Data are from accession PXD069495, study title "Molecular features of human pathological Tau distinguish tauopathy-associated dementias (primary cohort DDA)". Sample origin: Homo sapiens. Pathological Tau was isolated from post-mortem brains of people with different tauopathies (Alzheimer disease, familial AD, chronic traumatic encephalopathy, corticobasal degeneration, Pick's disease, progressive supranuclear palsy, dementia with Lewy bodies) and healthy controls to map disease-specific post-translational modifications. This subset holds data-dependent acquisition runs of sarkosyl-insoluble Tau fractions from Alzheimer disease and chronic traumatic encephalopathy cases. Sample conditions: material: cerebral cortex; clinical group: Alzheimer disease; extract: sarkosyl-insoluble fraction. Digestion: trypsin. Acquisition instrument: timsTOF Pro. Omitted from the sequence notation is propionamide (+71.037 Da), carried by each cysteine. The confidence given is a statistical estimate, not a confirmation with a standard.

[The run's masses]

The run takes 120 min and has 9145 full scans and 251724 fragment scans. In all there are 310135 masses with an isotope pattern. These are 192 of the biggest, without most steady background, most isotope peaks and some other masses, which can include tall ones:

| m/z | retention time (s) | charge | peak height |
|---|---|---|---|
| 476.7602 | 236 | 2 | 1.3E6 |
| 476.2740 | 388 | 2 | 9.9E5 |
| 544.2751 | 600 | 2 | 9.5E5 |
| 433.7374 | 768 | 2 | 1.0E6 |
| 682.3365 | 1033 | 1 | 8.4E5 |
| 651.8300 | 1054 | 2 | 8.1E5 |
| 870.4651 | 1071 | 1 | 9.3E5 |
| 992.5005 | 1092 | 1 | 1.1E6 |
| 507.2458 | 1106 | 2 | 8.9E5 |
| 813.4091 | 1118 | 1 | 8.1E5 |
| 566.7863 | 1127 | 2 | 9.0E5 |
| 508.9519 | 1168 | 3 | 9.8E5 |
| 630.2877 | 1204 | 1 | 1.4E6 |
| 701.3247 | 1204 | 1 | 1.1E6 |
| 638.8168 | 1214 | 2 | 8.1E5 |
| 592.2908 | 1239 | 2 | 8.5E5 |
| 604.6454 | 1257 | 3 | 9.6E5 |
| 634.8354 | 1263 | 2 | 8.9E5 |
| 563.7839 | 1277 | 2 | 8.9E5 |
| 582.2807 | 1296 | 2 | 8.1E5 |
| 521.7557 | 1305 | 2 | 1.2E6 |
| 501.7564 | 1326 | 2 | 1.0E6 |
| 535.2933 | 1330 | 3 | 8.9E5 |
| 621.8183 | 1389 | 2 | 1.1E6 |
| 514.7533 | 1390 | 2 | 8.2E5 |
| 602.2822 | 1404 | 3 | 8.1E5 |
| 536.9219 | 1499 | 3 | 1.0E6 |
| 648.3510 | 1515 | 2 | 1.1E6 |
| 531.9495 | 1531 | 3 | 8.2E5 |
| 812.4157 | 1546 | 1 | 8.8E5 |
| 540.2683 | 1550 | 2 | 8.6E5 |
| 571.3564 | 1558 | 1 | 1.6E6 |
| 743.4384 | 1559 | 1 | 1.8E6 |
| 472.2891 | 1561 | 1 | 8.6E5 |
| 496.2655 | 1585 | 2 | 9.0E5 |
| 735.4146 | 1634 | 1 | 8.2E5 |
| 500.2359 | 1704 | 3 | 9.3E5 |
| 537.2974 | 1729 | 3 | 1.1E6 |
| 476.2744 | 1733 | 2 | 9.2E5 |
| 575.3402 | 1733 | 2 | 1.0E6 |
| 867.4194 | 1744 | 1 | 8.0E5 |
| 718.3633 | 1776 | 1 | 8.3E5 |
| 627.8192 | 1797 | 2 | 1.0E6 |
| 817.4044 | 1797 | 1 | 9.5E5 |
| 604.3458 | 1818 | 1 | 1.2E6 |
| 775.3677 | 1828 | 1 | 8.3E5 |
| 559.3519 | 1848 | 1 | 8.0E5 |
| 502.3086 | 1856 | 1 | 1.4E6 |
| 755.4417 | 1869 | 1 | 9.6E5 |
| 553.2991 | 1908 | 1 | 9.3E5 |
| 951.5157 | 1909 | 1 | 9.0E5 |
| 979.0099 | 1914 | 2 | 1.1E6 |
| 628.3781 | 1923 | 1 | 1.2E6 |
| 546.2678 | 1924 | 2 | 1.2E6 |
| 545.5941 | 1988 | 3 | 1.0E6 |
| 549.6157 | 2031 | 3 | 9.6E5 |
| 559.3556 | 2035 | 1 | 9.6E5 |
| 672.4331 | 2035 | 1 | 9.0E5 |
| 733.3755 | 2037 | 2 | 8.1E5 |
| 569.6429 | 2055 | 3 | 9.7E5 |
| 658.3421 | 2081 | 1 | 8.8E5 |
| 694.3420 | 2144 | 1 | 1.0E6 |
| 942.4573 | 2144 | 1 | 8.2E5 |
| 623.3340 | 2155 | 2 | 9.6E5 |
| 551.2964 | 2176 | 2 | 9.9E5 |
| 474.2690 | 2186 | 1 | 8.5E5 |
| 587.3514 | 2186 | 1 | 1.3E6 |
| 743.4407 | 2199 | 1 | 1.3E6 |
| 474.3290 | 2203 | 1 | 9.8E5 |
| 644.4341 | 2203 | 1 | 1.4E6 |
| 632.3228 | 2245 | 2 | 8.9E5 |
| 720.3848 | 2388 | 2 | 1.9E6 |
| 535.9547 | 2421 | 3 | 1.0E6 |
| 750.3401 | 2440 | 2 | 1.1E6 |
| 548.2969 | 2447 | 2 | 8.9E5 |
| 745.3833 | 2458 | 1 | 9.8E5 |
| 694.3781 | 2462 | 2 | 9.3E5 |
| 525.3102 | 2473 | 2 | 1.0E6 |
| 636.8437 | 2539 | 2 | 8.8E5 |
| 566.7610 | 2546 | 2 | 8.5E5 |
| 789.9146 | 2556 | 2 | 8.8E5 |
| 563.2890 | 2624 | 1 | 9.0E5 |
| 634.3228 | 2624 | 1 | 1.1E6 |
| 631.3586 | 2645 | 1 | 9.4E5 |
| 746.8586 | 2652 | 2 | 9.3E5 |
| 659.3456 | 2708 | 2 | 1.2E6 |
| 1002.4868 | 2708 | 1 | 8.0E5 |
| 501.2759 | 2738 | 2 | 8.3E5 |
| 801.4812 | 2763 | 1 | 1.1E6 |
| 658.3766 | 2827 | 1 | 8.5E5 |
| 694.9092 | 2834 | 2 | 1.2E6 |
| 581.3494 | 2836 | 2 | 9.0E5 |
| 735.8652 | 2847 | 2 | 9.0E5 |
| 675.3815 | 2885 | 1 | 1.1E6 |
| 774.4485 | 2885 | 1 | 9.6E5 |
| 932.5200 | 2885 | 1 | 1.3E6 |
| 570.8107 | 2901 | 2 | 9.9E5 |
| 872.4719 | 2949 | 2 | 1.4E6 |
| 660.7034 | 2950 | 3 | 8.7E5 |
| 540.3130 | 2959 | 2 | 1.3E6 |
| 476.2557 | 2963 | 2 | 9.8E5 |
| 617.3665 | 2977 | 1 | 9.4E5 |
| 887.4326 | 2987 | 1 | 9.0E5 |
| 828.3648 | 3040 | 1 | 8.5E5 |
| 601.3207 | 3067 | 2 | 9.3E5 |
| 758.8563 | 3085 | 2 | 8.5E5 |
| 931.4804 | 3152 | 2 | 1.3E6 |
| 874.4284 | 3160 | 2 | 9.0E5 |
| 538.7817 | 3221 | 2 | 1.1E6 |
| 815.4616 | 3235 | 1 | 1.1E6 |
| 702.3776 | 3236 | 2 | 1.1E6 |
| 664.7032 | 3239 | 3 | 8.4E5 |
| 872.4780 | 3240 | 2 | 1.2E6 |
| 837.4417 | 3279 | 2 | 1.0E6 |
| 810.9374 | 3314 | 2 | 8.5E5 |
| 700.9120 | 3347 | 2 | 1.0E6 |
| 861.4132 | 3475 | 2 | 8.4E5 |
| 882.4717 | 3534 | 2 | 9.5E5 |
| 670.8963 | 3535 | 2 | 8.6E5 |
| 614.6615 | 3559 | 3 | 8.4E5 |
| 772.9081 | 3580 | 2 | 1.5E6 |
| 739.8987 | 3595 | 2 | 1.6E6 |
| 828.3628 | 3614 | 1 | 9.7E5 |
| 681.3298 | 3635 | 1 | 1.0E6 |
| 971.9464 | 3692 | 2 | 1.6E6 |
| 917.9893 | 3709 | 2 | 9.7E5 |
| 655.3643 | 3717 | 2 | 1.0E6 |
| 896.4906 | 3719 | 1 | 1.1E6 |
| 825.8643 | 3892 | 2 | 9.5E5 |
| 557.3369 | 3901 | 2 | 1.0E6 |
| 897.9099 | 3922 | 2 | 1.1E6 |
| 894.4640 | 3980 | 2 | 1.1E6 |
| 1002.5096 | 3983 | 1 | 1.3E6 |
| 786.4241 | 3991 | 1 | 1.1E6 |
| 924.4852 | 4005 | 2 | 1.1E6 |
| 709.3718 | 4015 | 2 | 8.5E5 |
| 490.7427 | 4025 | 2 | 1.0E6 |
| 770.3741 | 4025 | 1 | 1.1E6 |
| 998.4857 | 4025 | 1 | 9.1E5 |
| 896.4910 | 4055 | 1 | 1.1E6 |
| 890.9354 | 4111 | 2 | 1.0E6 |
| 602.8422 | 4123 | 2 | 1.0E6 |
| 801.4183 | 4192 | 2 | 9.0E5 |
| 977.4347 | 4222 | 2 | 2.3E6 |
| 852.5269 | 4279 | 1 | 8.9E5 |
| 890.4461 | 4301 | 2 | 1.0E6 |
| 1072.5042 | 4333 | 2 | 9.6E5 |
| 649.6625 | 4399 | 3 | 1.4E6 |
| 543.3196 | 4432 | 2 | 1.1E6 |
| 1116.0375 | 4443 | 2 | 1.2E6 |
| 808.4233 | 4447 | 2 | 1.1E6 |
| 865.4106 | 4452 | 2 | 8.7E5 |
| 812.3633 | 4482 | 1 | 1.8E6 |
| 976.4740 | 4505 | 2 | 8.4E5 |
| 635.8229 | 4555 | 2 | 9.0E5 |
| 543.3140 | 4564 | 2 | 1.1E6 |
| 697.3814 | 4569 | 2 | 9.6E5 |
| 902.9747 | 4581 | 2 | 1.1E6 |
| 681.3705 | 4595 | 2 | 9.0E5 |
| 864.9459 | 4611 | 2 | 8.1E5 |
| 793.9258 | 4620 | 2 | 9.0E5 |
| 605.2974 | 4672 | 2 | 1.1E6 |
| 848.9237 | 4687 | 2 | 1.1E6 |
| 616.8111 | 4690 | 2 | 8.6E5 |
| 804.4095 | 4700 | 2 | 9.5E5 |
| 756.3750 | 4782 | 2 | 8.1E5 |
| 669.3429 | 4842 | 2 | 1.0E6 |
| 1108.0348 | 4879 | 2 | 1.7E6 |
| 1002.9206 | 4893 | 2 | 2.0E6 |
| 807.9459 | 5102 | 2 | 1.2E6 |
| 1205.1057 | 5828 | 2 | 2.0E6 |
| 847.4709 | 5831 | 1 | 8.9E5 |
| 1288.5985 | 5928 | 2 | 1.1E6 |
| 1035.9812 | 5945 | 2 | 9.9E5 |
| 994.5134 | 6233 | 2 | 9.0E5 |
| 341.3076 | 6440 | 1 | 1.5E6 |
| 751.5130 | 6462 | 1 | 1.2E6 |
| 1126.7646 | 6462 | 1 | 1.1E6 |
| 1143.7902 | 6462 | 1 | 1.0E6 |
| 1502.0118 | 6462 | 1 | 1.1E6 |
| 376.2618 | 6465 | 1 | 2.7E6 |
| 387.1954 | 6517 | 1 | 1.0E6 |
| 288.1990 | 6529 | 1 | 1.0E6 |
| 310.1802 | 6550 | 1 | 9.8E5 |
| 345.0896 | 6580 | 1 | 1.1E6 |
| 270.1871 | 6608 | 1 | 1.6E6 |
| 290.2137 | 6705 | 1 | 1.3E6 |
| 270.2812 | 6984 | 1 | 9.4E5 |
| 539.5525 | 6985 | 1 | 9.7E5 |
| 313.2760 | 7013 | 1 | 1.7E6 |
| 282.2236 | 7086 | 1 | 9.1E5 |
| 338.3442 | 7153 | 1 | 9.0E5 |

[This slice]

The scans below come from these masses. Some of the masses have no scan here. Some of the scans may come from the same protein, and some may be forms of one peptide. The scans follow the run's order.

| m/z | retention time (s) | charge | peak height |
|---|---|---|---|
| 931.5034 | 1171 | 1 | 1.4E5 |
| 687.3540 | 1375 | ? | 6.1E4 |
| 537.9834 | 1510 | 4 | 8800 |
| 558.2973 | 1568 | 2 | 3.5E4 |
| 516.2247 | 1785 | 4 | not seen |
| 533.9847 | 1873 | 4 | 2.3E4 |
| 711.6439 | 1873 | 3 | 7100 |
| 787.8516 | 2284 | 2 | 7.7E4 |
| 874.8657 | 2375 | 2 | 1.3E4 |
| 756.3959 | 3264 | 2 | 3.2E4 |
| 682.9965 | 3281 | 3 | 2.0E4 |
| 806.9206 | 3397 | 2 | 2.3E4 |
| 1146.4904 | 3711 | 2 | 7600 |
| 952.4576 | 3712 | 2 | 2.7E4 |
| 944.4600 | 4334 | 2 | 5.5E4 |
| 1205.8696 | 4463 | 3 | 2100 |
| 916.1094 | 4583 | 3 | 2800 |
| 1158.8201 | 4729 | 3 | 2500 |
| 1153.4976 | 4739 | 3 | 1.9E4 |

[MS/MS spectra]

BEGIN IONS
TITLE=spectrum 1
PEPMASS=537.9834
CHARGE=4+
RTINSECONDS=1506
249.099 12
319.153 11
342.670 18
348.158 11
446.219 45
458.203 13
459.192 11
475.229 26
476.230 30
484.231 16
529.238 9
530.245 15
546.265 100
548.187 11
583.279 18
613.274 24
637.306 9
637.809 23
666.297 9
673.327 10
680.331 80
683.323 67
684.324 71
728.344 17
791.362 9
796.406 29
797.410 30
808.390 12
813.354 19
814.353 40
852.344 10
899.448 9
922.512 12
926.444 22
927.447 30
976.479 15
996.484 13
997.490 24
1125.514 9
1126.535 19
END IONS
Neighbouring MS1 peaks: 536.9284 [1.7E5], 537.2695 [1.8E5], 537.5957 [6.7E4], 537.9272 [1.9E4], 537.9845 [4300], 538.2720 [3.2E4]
Candidate sequences:
* AWGHPCEM[Oxidation]CPAQPHPCR (highly likely, 90%)
From: Fibrillin-1 (FBN1, P35555)
Fragment ions: {"446.219": "y3", "583.279": "y4", "680.331": "y5", "791.362": "y6-NH3", "808.390": "y6", "852.344": "b7", "976.479": "y8"}
Likely co-fragmented peptide: HQAFEAELHANADR [z=3] - y4 475.229, b4 484.231, y5 546.265, b5 613.274, y6 683.323, y7 796.406, b7 813.354, b8 926.444, y9 996.484

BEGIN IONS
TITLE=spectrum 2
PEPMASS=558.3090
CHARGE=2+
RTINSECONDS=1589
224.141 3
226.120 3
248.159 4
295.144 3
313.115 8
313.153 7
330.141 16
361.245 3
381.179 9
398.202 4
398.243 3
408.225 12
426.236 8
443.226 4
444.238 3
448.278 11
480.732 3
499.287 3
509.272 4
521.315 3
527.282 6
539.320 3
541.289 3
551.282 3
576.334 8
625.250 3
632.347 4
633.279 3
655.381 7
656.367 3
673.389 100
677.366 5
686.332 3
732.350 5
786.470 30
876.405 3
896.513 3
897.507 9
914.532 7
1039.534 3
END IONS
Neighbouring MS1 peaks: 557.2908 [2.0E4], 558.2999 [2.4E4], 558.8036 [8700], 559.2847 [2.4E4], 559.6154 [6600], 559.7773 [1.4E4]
Candidate sequences:
* SNQLPQSITK (almost certain, 99%)
From: Fibrillin-1 (FBN1, P35555)
Fragment ions: {"226.120": "int(PQ)", "248.159": "y2", "313.115": "b3-NH3", "313.153": "int(PQS)", "330.141": "b3", "361.245": "y3", "426.236": "int(LPQS)", "443.226": "b4", "448.278": "y4", "527.282": "int(PQSIT)", "576.334": "y5", "655.381": "y6-H2O", "656.367": "y6-NH3", "673.389": "y6", "786.470": "y7", "896.513": "y8-H2O", "897.507": "y8-NH3", "914.532": "y8"}

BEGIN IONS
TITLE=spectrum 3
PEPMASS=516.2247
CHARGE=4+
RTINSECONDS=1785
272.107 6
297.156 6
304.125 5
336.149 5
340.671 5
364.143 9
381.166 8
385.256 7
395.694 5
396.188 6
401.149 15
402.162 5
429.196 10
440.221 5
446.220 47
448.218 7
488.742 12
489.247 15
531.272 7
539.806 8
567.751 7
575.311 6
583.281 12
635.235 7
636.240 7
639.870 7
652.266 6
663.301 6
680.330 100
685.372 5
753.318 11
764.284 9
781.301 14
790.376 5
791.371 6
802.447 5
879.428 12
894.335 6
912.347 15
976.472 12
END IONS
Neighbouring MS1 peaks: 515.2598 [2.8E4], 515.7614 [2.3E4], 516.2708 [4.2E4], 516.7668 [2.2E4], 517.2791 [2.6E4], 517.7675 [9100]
Compared with scan 1, this peptide measures about 87.03 Da lighter. Recurring here: that scan's y3, y4, y5 and y8.
Candidate sequences:
* WGHPCEMCPAQPHPCR (almost certain, 99%)
From: Fibrillin-1 (FBN1, P35555)
Fragment ions: {"272.107": "int(PC)", "297.156": "int(PAQ)", "340.671": "y5++", "381.166": "b3", "396.188": "y6-NH3++", "401.149": "int(PCE)", "429.196": "y3-NH3", "440.221": "y7++", "446.220": "y3", "488.742": "y8++", "583.281": "y4", "652.266": "b5", "663.301": "y5-NH3", "680.330": "y5", "753.318": "a6", "781.301": "b6", "791.371": "y6-NH3", "879.428": "y7", "894.335": "b7-H2O", "912.347": "b7", "976.472": "y8"}

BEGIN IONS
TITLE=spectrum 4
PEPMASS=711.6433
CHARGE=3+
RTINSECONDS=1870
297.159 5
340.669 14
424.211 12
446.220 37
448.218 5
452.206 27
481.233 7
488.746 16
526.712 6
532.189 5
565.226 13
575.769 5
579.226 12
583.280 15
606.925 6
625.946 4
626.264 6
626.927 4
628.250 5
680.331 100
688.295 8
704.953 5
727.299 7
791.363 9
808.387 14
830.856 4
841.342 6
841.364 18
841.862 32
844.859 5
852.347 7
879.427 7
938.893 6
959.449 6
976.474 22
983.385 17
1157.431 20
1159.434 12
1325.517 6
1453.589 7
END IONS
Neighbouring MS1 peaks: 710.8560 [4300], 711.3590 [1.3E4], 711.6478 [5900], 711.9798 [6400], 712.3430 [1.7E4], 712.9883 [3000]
Against scan 1, the neutral mass is about 16.00 Da lighter. The peaks in common include scan 1's b7, y3, y4, y5, y6 and y8.
Candidate sequences:
* AWGHPCEMCPAQPHPCR (almost certain, 99%)
From: Fibrillin-1 (FBN1, P35555)
Fragment ions: {"297.159": "int(PAQ)", "340.669": "y5++", "424.211": "a4", "446.220": "y3", "452.206": "b4", "488.746": "y8++", "532.189": "int(PCEM)", "575.769": "y9++", "579.226": "b9++", "583.280": "y4", "606.925": "y14+++", "680.331": "y5", "727.299": "b12++", "791.363": "y6-NH3", "808.387": "y6", "841.364": "y13++", "841.862": "y13++ 13C", "852.347": "b7", "879.427": "y7", "959.449": "y8-NH3", "976.474": "y8", "983.385": "b8", "1157.431": "b9", "1325.517": "b11", "1453.589": "b12"}

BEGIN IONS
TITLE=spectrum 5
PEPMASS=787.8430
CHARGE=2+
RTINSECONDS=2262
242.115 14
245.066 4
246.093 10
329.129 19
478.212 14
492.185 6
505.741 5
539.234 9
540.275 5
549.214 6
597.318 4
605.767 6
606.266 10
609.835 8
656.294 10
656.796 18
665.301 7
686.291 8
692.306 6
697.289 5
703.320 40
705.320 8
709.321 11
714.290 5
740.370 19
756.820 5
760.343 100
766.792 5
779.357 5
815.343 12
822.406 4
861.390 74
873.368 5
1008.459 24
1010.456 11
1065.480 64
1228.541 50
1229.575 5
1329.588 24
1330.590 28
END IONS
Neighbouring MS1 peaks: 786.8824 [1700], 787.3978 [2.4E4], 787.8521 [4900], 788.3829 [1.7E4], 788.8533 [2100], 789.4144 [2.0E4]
Candidate sequences:
* ACTYGFTGPQCER (almost certain, 99%)
From: Fibrillin-1 (FBN1, P35555)
Fragment ions: {"246.093": "b2", "329.129": "b3-H2O", "478.212": "y3", "549.214": "b5-H2O", "605.767": "y10-H2O++", "606.266": "y4", "656.294": "y11-H2O++", "665.301": "y11++", "686.291": "y5-NH3", "703.320": "y5", "714.290": "b6", "760.343": "y6", "815.343": "b7", "861.390": "y7", "1008.459": "y8", "1065.480": "y9", "1228.541": "y10", "1329.588": "y11", "1330.590": "y11 13C"}

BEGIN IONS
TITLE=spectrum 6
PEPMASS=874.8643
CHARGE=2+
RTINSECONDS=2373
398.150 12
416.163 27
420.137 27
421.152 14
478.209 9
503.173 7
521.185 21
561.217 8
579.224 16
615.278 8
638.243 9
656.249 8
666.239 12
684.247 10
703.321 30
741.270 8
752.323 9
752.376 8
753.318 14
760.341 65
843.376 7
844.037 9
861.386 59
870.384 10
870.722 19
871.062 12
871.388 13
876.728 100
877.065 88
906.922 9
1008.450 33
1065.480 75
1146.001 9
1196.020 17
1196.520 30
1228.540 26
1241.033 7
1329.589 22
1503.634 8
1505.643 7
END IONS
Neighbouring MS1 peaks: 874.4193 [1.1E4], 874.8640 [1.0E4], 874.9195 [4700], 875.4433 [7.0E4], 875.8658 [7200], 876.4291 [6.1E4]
Against scan 5, this peptide measures about 174.04 Da heavier. Recurring here: that scan's y3, y5, y6, y7, y8, y9, y10 and y11. Moved by the same mass, divided by the ion's charge: that scan's b2 to 420.137 (b3 here), y11++ to 752.323 (y12++ here).
Candidate sequences:
* CACTYGFTGPQCER (almost certain, 99%)
From: Fibrillin-1 (FBN1, P35555)
Fragment ions: {"420.137": "b3", "478.209": "y3", "503.173": "b4-H2O", "521.185": "b4", "656.249": "a5", "666.239": "b5-H2O", "684.247": "b5", "703.321": "y5", "741.270": "b6", "752.323": "y12++", "760.341": "y6", "843.376": "y7-H2O", "861.386": "y7", "1008.450": "y8", "1065.480": "y9", "1228.540": "y10", "1329.589": "y11", "1503.634": "y12"}

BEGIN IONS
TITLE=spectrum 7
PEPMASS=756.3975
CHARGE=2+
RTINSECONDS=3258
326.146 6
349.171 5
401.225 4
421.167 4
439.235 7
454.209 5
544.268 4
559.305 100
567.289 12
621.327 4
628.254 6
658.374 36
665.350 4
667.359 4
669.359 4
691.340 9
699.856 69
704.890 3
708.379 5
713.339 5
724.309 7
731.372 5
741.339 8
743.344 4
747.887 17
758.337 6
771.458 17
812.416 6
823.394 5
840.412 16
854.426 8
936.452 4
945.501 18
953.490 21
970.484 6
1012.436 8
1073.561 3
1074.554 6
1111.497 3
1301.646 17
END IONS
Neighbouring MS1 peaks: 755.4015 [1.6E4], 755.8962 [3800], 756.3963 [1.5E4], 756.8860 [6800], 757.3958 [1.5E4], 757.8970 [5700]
Candidate sequences:
* LPGGNQCIVPICR (almost certain, 99%)
From: Fibrillin-1 (FBN1, P35555) (or a close relative)
Fragment ions: {"326.146": "int(PGGN)", "349.171": "y2", "439.235": "b5", "454.209": "int(PGGNQ)", "559.305": "y4", "567.289": "b6", "628.254": "int(PGGNQC)", "658.374": "y5", "691.340": "y12-NH3++", "699.856": "y12++", "713.339": "a7", "724.309": "b7-NH3", "741.339": "b7", "747.887": "precursor-NH3++", "771.458": "y6", "854.426": "b8", "936.452": "b9-NH3", "945.501": "y7", "953.490": "b9", "1073.561": "y8", "1301.646": "y11"}

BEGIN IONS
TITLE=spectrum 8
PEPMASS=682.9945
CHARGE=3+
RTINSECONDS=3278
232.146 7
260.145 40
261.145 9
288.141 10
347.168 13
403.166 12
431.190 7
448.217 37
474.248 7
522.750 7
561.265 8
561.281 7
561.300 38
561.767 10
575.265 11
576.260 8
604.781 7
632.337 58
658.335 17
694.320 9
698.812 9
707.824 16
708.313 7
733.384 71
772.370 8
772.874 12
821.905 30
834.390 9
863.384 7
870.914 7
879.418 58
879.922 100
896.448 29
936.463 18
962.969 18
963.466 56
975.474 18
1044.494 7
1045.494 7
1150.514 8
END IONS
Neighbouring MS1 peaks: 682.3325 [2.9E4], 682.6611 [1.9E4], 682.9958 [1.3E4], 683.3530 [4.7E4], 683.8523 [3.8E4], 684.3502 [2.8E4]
Candidate sequences:
* CIDVRPGYCYTALTN[Deamidated]GR isolated at M+2 (about even, 40%)
* another sequence or form (about even, 60%)
From: Fibrillin-1 (FBN1, P35555), if the peptide is right
Fragment ions: {"260.145": "a2", "288.141": "b2", "347.168": "y3", "403.166": "b3", "431.190": "y4-NH3", "448.217": "y4", "474.248": "int(RPGY)", "561.300": "y5", "575.265": "b9++", "632.337": "y6", "658.335": "b5", "694.320": "y12++", "698.812": "b11-NH3++", "733.384": "y7", "772.370": "y13++", "772.874": "y13++ 13C", "821.905": "y14++", "870.914": "y15-NH3++", "879.418": "y15++", "879.922": "y15++ 13C", "896.448": "y8", "975.474": "b8"}

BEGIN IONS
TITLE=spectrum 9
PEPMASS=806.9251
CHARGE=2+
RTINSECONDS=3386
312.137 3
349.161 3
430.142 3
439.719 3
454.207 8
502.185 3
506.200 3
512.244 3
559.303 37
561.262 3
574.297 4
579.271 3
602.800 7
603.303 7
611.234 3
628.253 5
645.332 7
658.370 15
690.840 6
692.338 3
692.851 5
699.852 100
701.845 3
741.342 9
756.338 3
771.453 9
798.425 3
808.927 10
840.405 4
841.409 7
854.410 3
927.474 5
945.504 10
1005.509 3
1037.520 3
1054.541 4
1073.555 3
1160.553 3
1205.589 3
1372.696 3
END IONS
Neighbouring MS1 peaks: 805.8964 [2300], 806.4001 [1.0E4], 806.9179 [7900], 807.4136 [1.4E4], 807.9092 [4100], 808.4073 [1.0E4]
Compared with scan 7, the neutral mass is about 101.06 Da heavier. Shared peaks include that scan's y2, y4, y5, y6, y7, y8 and y12++. Moved by the same mass: that scan's b9 to 1054.541 (b10 here).
Candidate sequences:
* TLPGGNQCIVPICR (almost certain, 99%)
From: Fibrillin-1 (FBN1, P35555) (or a close relative)
Fragment ions: {"349.161": "y2", "454.207": "int(PGGNQ)", "559.303": "y4", "628.253": "int(PGGNQC)", "658.370": "y5", "699.852": "y12++", "771.453": "y6", "945.504": "y7", "1037.520": "b10-NH3", "1054.541": "b10", "1073.555": "y8"}

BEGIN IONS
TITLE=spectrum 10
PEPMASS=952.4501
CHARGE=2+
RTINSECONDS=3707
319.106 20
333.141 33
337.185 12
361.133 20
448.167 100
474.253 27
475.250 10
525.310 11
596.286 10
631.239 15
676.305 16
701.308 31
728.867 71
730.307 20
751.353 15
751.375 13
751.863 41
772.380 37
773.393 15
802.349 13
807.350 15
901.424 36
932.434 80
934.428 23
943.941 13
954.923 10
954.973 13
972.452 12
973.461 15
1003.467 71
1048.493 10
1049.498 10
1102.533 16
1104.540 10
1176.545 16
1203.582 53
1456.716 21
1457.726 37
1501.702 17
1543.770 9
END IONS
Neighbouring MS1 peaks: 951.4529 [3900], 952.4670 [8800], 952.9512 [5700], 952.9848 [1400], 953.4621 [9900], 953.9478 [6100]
Candidate sequences:
* CWSPGVTVAPEM[Oxidation]CPIR (highly likely, 90%)
From: Fibrillin-1 (FBN1, P35555)
Fragment ions: {"333.141": "a2", "361.133": "b2", "448.167": "b3", "701.308": "b6", "728.867": "y13++", "772.380": "y14++", "802.349": "b7", "901.424": "b8", "932.434": "y7", "943.941": "precursor-NH3++", "972.452": "b9", "973.461": "b9 13C", "1003.467": "y8", "1102.533": "y9", "1203.582": "y10", "1456.716": "y13", "1543.770": "y14"}
Likely co-fragmented peptide: AM[Oxidation]ADPEVQQIMSDPAMR [z=2] - b6 631.239, y6 676.305, b7 730.307, y7 807.350, y9 1048.493, y10 1176.545, y13 1501.702

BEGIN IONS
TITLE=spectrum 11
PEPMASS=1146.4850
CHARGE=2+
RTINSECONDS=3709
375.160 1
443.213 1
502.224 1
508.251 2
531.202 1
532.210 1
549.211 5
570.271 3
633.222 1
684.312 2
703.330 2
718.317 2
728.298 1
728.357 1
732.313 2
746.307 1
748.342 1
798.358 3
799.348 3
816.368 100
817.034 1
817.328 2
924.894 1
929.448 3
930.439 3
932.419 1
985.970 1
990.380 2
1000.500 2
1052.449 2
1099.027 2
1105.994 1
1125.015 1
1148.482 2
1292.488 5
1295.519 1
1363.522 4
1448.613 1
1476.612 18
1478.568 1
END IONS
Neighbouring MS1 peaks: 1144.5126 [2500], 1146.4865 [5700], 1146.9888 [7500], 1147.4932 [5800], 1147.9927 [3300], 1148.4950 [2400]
Candidate sequences:
* TGACQDVDECQAIPGLCQGGN (highly likely, 85%)
* another sequence or form (less likely, 15%)
From: Fibrillin-1 (FBN1, P35555) (or a close relative)
Fragment ions: {"375.160": "y4", "532.210": "b5", "549.211": "y5", "570.271": "int(PGLCQ)", "718.317": "a7", "728.298": "b7-H2O", "746.307": "b7", "799.348": "y8-NH3", "816.368": "y8", "929.448": "y9", "990.380": "b9", "1000.500": "y10", "1292.488": "b11", "1363.522": "b12", "1448.613": "a13", "1476.612": "b13"}

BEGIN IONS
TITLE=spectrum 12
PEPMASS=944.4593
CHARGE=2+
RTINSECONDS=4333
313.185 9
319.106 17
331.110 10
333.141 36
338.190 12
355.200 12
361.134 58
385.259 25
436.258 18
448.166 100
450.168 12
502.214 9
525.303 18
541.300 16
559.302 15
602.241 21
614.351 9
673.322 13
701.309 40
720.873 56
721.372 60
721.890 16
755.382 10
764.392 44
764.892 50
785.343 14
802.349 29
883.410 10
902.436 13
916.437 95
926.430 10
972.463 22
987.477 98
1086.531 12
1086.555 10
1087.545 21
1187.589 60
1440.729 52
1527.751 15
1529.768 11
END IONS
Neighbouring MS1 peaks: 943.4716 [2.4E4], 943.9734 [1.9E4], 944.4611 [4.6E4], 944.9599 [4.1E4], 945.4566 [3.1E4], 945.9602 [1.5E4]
Compared with scan 10, this peptide measures about 15.98 Da lighter. Shared peaks include that scan's b2, b3, b6, b7 and b9. Moved by the same mass: that scan's y7 to 916.437, y8 to 987.477, y9 to 1086.555, y10 to 1187.589, y13 to 1440.729.
Candidate sequences:
* CWSPGVTVAPEMCPIR (almost certain, 99%)
From: Fibrillin-1 (FBN1, P35555)
Fragment ions: {"333.141": "a2", "355.200": "int(PGVT)", "361.134": "b2", "385.259": "y3", "448.166": "b3", "525.303": "int(PGVTVA)", "559.302": "y4", "602.241": "b5", "673.322": "y5-NH3", "701.309": "b6", "720.873": "y13++", "721.372": "y13++ 13C", "755.382": "y14-H2O++", "764.392": "y14++", "764.892": "y14++ 13C", "802.349": "b7", "883.410": "b8-H2O", "916.437": "y7", "972.463": "b9", "987.477": "y8", "1086.555": "y9", "1187.589": "y10", "1440.729": "y13", "1527.751": "y14"}

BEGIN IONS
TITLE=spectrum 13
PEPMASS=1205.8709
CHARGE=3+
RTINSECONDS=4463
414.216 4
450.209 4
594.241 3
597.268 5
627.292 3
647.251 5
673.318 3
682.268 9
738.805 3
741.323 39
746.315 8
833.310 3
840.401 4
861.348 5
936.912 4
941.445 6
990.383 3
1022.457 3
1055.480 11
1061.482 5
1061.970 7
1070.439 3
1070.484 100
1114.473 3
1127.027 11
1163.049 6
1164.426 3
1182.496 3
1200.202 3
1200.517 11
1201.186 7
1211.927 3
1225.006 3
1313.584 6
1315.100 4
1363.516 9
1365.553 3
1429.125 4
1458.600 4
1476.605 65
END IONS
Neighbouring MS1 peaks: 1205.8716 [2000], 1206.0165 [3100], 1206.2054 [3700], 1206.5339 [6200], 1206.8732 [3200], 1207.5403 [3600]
Relative to scan 11, this peptide measures about 1323.64 Da heavier. The peaks in common include scan 11's b7, b9, b12 and b13.
Candidate sequences:
* TGACQDVDECQAIPGLCQGGNCINTVGSFECK (highly likely, 90%)
From: Fibrillin-1 (FBN1, P35555)
Fragment ions: {"450.209": "y3", "597.268": "y4", "627.292": "int(PGLCQG)", "647.251": "b6", "741.323": "y6", "746.315": "b7", "840.401": "y7", "861.348": "b8", "936.912": "y16++", "941.445": "y8", "990.383": "b9", "1055.480": "y9", "1061.482": "y19-H2O++", "1061.970": "y19-NH3++", "1070.484": "y19++", "1127.027": "y20++", "1164.426": "b10", "1200.202": "precursor-NH3+++", "1313.584": "y23++", "1363.516": "b12", "1458.600": "b13-H2O", "1476.605": "b13"}

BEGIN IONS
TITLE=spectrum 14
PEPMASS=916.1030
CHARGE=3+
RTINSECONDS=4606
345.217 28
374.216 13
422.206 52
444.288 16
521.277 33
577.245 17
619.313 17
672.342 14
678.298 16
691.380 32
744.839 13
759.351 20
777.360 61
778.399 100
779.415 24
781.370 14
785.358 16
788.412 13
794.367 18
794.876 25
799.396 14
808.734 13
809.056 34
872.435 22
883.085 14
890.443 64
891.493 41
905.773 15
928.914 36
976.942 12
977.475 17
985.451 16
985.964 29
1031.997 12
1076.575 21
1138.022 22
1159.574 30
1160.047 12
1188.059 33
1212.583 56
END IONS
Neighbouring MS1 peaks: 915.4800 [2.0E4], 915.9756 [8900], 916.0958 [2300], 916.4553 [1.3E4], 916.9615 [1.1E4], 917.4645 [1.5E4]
Candidate sequences:
* TGPCFTVISNQM[Oxidation]CQGQLSGIVCTK isolated at M+2 (about even, 55%)
* TGPCFTVISN[Deamidated]QM[Oxidation]CQGQLSGIVCTK isolated at M+1 (less likely, 15%)
* TGPCFTVISNQM[Oxidation]CQ[Deamidated]GQLSGIVCTK isolated at M+1 (less likely, 10%)
* TGPCFTVISNQ[Deamidated]M[Oxidation]CQGQLSGIVCTK isolated at M+1 (less likely, 5%)
The extra dalton could be deamidation or an isotope peak.
From: Fibrillin-1 (FBN1, P35555)
Fragment ions under the best match: {"422.206": "y3", "521.277": "y4", "577.245": "b5", "678.298": "b6", "691.380": "y6", "759.351": "b7-H2O", "777.360": "b7", "872.435": "b8-H2O", "890.443": "b8", "891.493": "y8", "977.475": "b9", "1076.575": "y10"}

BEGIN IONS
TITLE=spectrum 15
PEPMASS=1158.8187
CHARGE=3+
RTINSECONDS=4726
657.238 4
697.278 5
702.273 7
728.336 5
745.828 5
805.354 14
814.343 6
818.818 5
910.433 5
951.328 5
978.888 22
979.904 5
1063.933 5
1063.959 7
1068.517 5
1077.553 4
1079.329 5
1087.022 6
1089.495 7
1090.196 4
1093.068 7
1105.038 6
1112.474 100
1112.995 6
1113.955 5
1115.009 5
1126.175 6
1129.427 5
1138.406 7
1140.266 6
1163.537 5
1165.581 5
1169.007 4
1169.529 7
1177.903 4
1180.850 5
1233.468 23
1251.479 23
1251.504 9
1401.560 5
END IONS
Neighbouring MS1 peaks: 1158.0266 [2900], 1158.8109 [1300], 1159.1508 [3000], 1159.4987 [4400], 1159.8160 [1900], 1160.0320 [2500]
Candidate sequences: no confident match

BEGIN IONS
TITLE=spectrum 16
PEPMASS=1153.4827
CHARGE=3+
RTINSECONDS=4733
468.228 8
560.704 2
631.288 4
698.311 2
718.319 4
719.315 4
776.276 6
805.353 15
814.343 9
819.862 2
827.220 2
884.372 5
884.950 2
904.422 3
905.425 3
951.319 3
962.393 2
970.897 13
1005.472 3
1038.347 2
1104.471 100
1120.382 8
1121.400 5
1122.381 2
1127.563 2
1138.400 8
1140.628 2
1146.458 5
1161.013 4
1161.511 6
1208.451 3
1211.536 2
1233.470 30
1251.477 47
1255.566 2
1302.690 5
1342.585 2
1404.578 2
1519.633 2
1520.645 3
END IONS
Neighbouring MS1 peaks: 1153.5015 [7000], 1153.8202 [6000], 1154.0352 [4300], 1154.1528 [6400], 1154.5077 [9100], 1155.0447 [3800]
Candidate sequences:
* CEDIDECSTIPGICEGGECTNTVSSYFCK (highly likely, 90%)
From: Fibrillin-1 (FBN1, P35555)
Fragment ions: {"468.228": "y3", "631.288": "y4", "718.319": "y5", "776.276": "b6", "805.353": "y6", "904.422": "y7", "905.425": "y7 13C", "970.897": "y16++", "1005.472": "y8", "1104.471": "y19++", "1120.382": "b9-H2O", "1138.400": "b9", "1161.013": "y20++", "1161.511": "y20++ 13C", "1211.536": "y21++", "1233.470": "b10-H2O", "1251.477": "b10", "1520.645": "y26++"}

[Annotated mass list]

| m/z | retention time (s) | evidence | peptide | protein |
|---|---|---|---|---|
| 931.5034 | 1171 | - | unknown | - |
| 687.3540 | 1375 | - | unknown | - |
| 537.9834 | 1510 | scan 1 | AWGHPCEM[Oxidation]CPAQPHPCR | FBN1 |
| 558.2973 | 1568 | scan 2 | SNQLPQSITK | FBN1 |
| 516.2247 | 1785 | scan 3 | WGHPCEMCPAQPHPCR | FBN1 |
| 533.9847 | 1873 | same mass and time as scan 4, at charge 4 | AWGHPCEMCPAQPHPCR | FBN1 |
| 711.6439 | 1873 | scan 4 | AWGHPCEMCPAQPHPCR | FBN1 |
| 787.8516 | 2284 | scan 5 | ACTYGFTGPQCER | FBN1 |
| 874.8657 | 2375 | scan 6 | CACTYGFTGPQCER | FBN1 |
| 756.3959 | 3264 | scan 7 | LPGGNQCIVPICR | FBN1 (or a close relative) |
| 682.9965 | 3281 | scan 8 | CIDVRPGYCYTALTN[Deamidated]GR isolated at M+2 (only a guess) | FBN1, if the peptide is right |
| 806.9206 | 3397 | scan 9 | TLPGGNQCIVPICR | FBN1 (or a close relative) |
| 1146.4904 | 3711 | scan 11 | TGACQDVDECQAIPGLCQGGN | FBN1 (or a close relative) |
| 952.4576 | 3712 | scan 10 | CWSPGVTVAPEM[Oxidation]CPIR | FBN1 |
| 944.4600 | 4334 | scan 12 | CWSPGVTVAPEMCPIR | FBN1 |
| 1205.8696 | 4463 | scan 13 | TGACQDVDECQAIPGLCQGGNCINTVGSFECK | FBN1 |
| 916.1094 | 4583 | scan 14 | TGPCFTVISNQM[Oxidation]CQGQLSGIVCTK isolated at M+2 (uncertain) | FBN1 |
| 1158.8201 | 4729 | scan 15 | unknown | - |
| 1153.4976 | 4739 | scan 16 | CEDIDECSTIPGICEGGECTNTVSSYFCK | FBN1 |

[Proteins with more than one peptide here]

- Scans 1, 2, 3, 4, 5, 6, 7, 9, 10, 11, 12, 13, 14 and 16: 12 peptides of Fibrillin-1 (FBN1, P35555). These scans cover residues 73-86, 166-179, 183-206, 216-232, 241-272, 286-314, 346-355 and 365-380 of its 2871 residues. 3 of the peptides could also come from a close relative. Scan 8 may belong here too.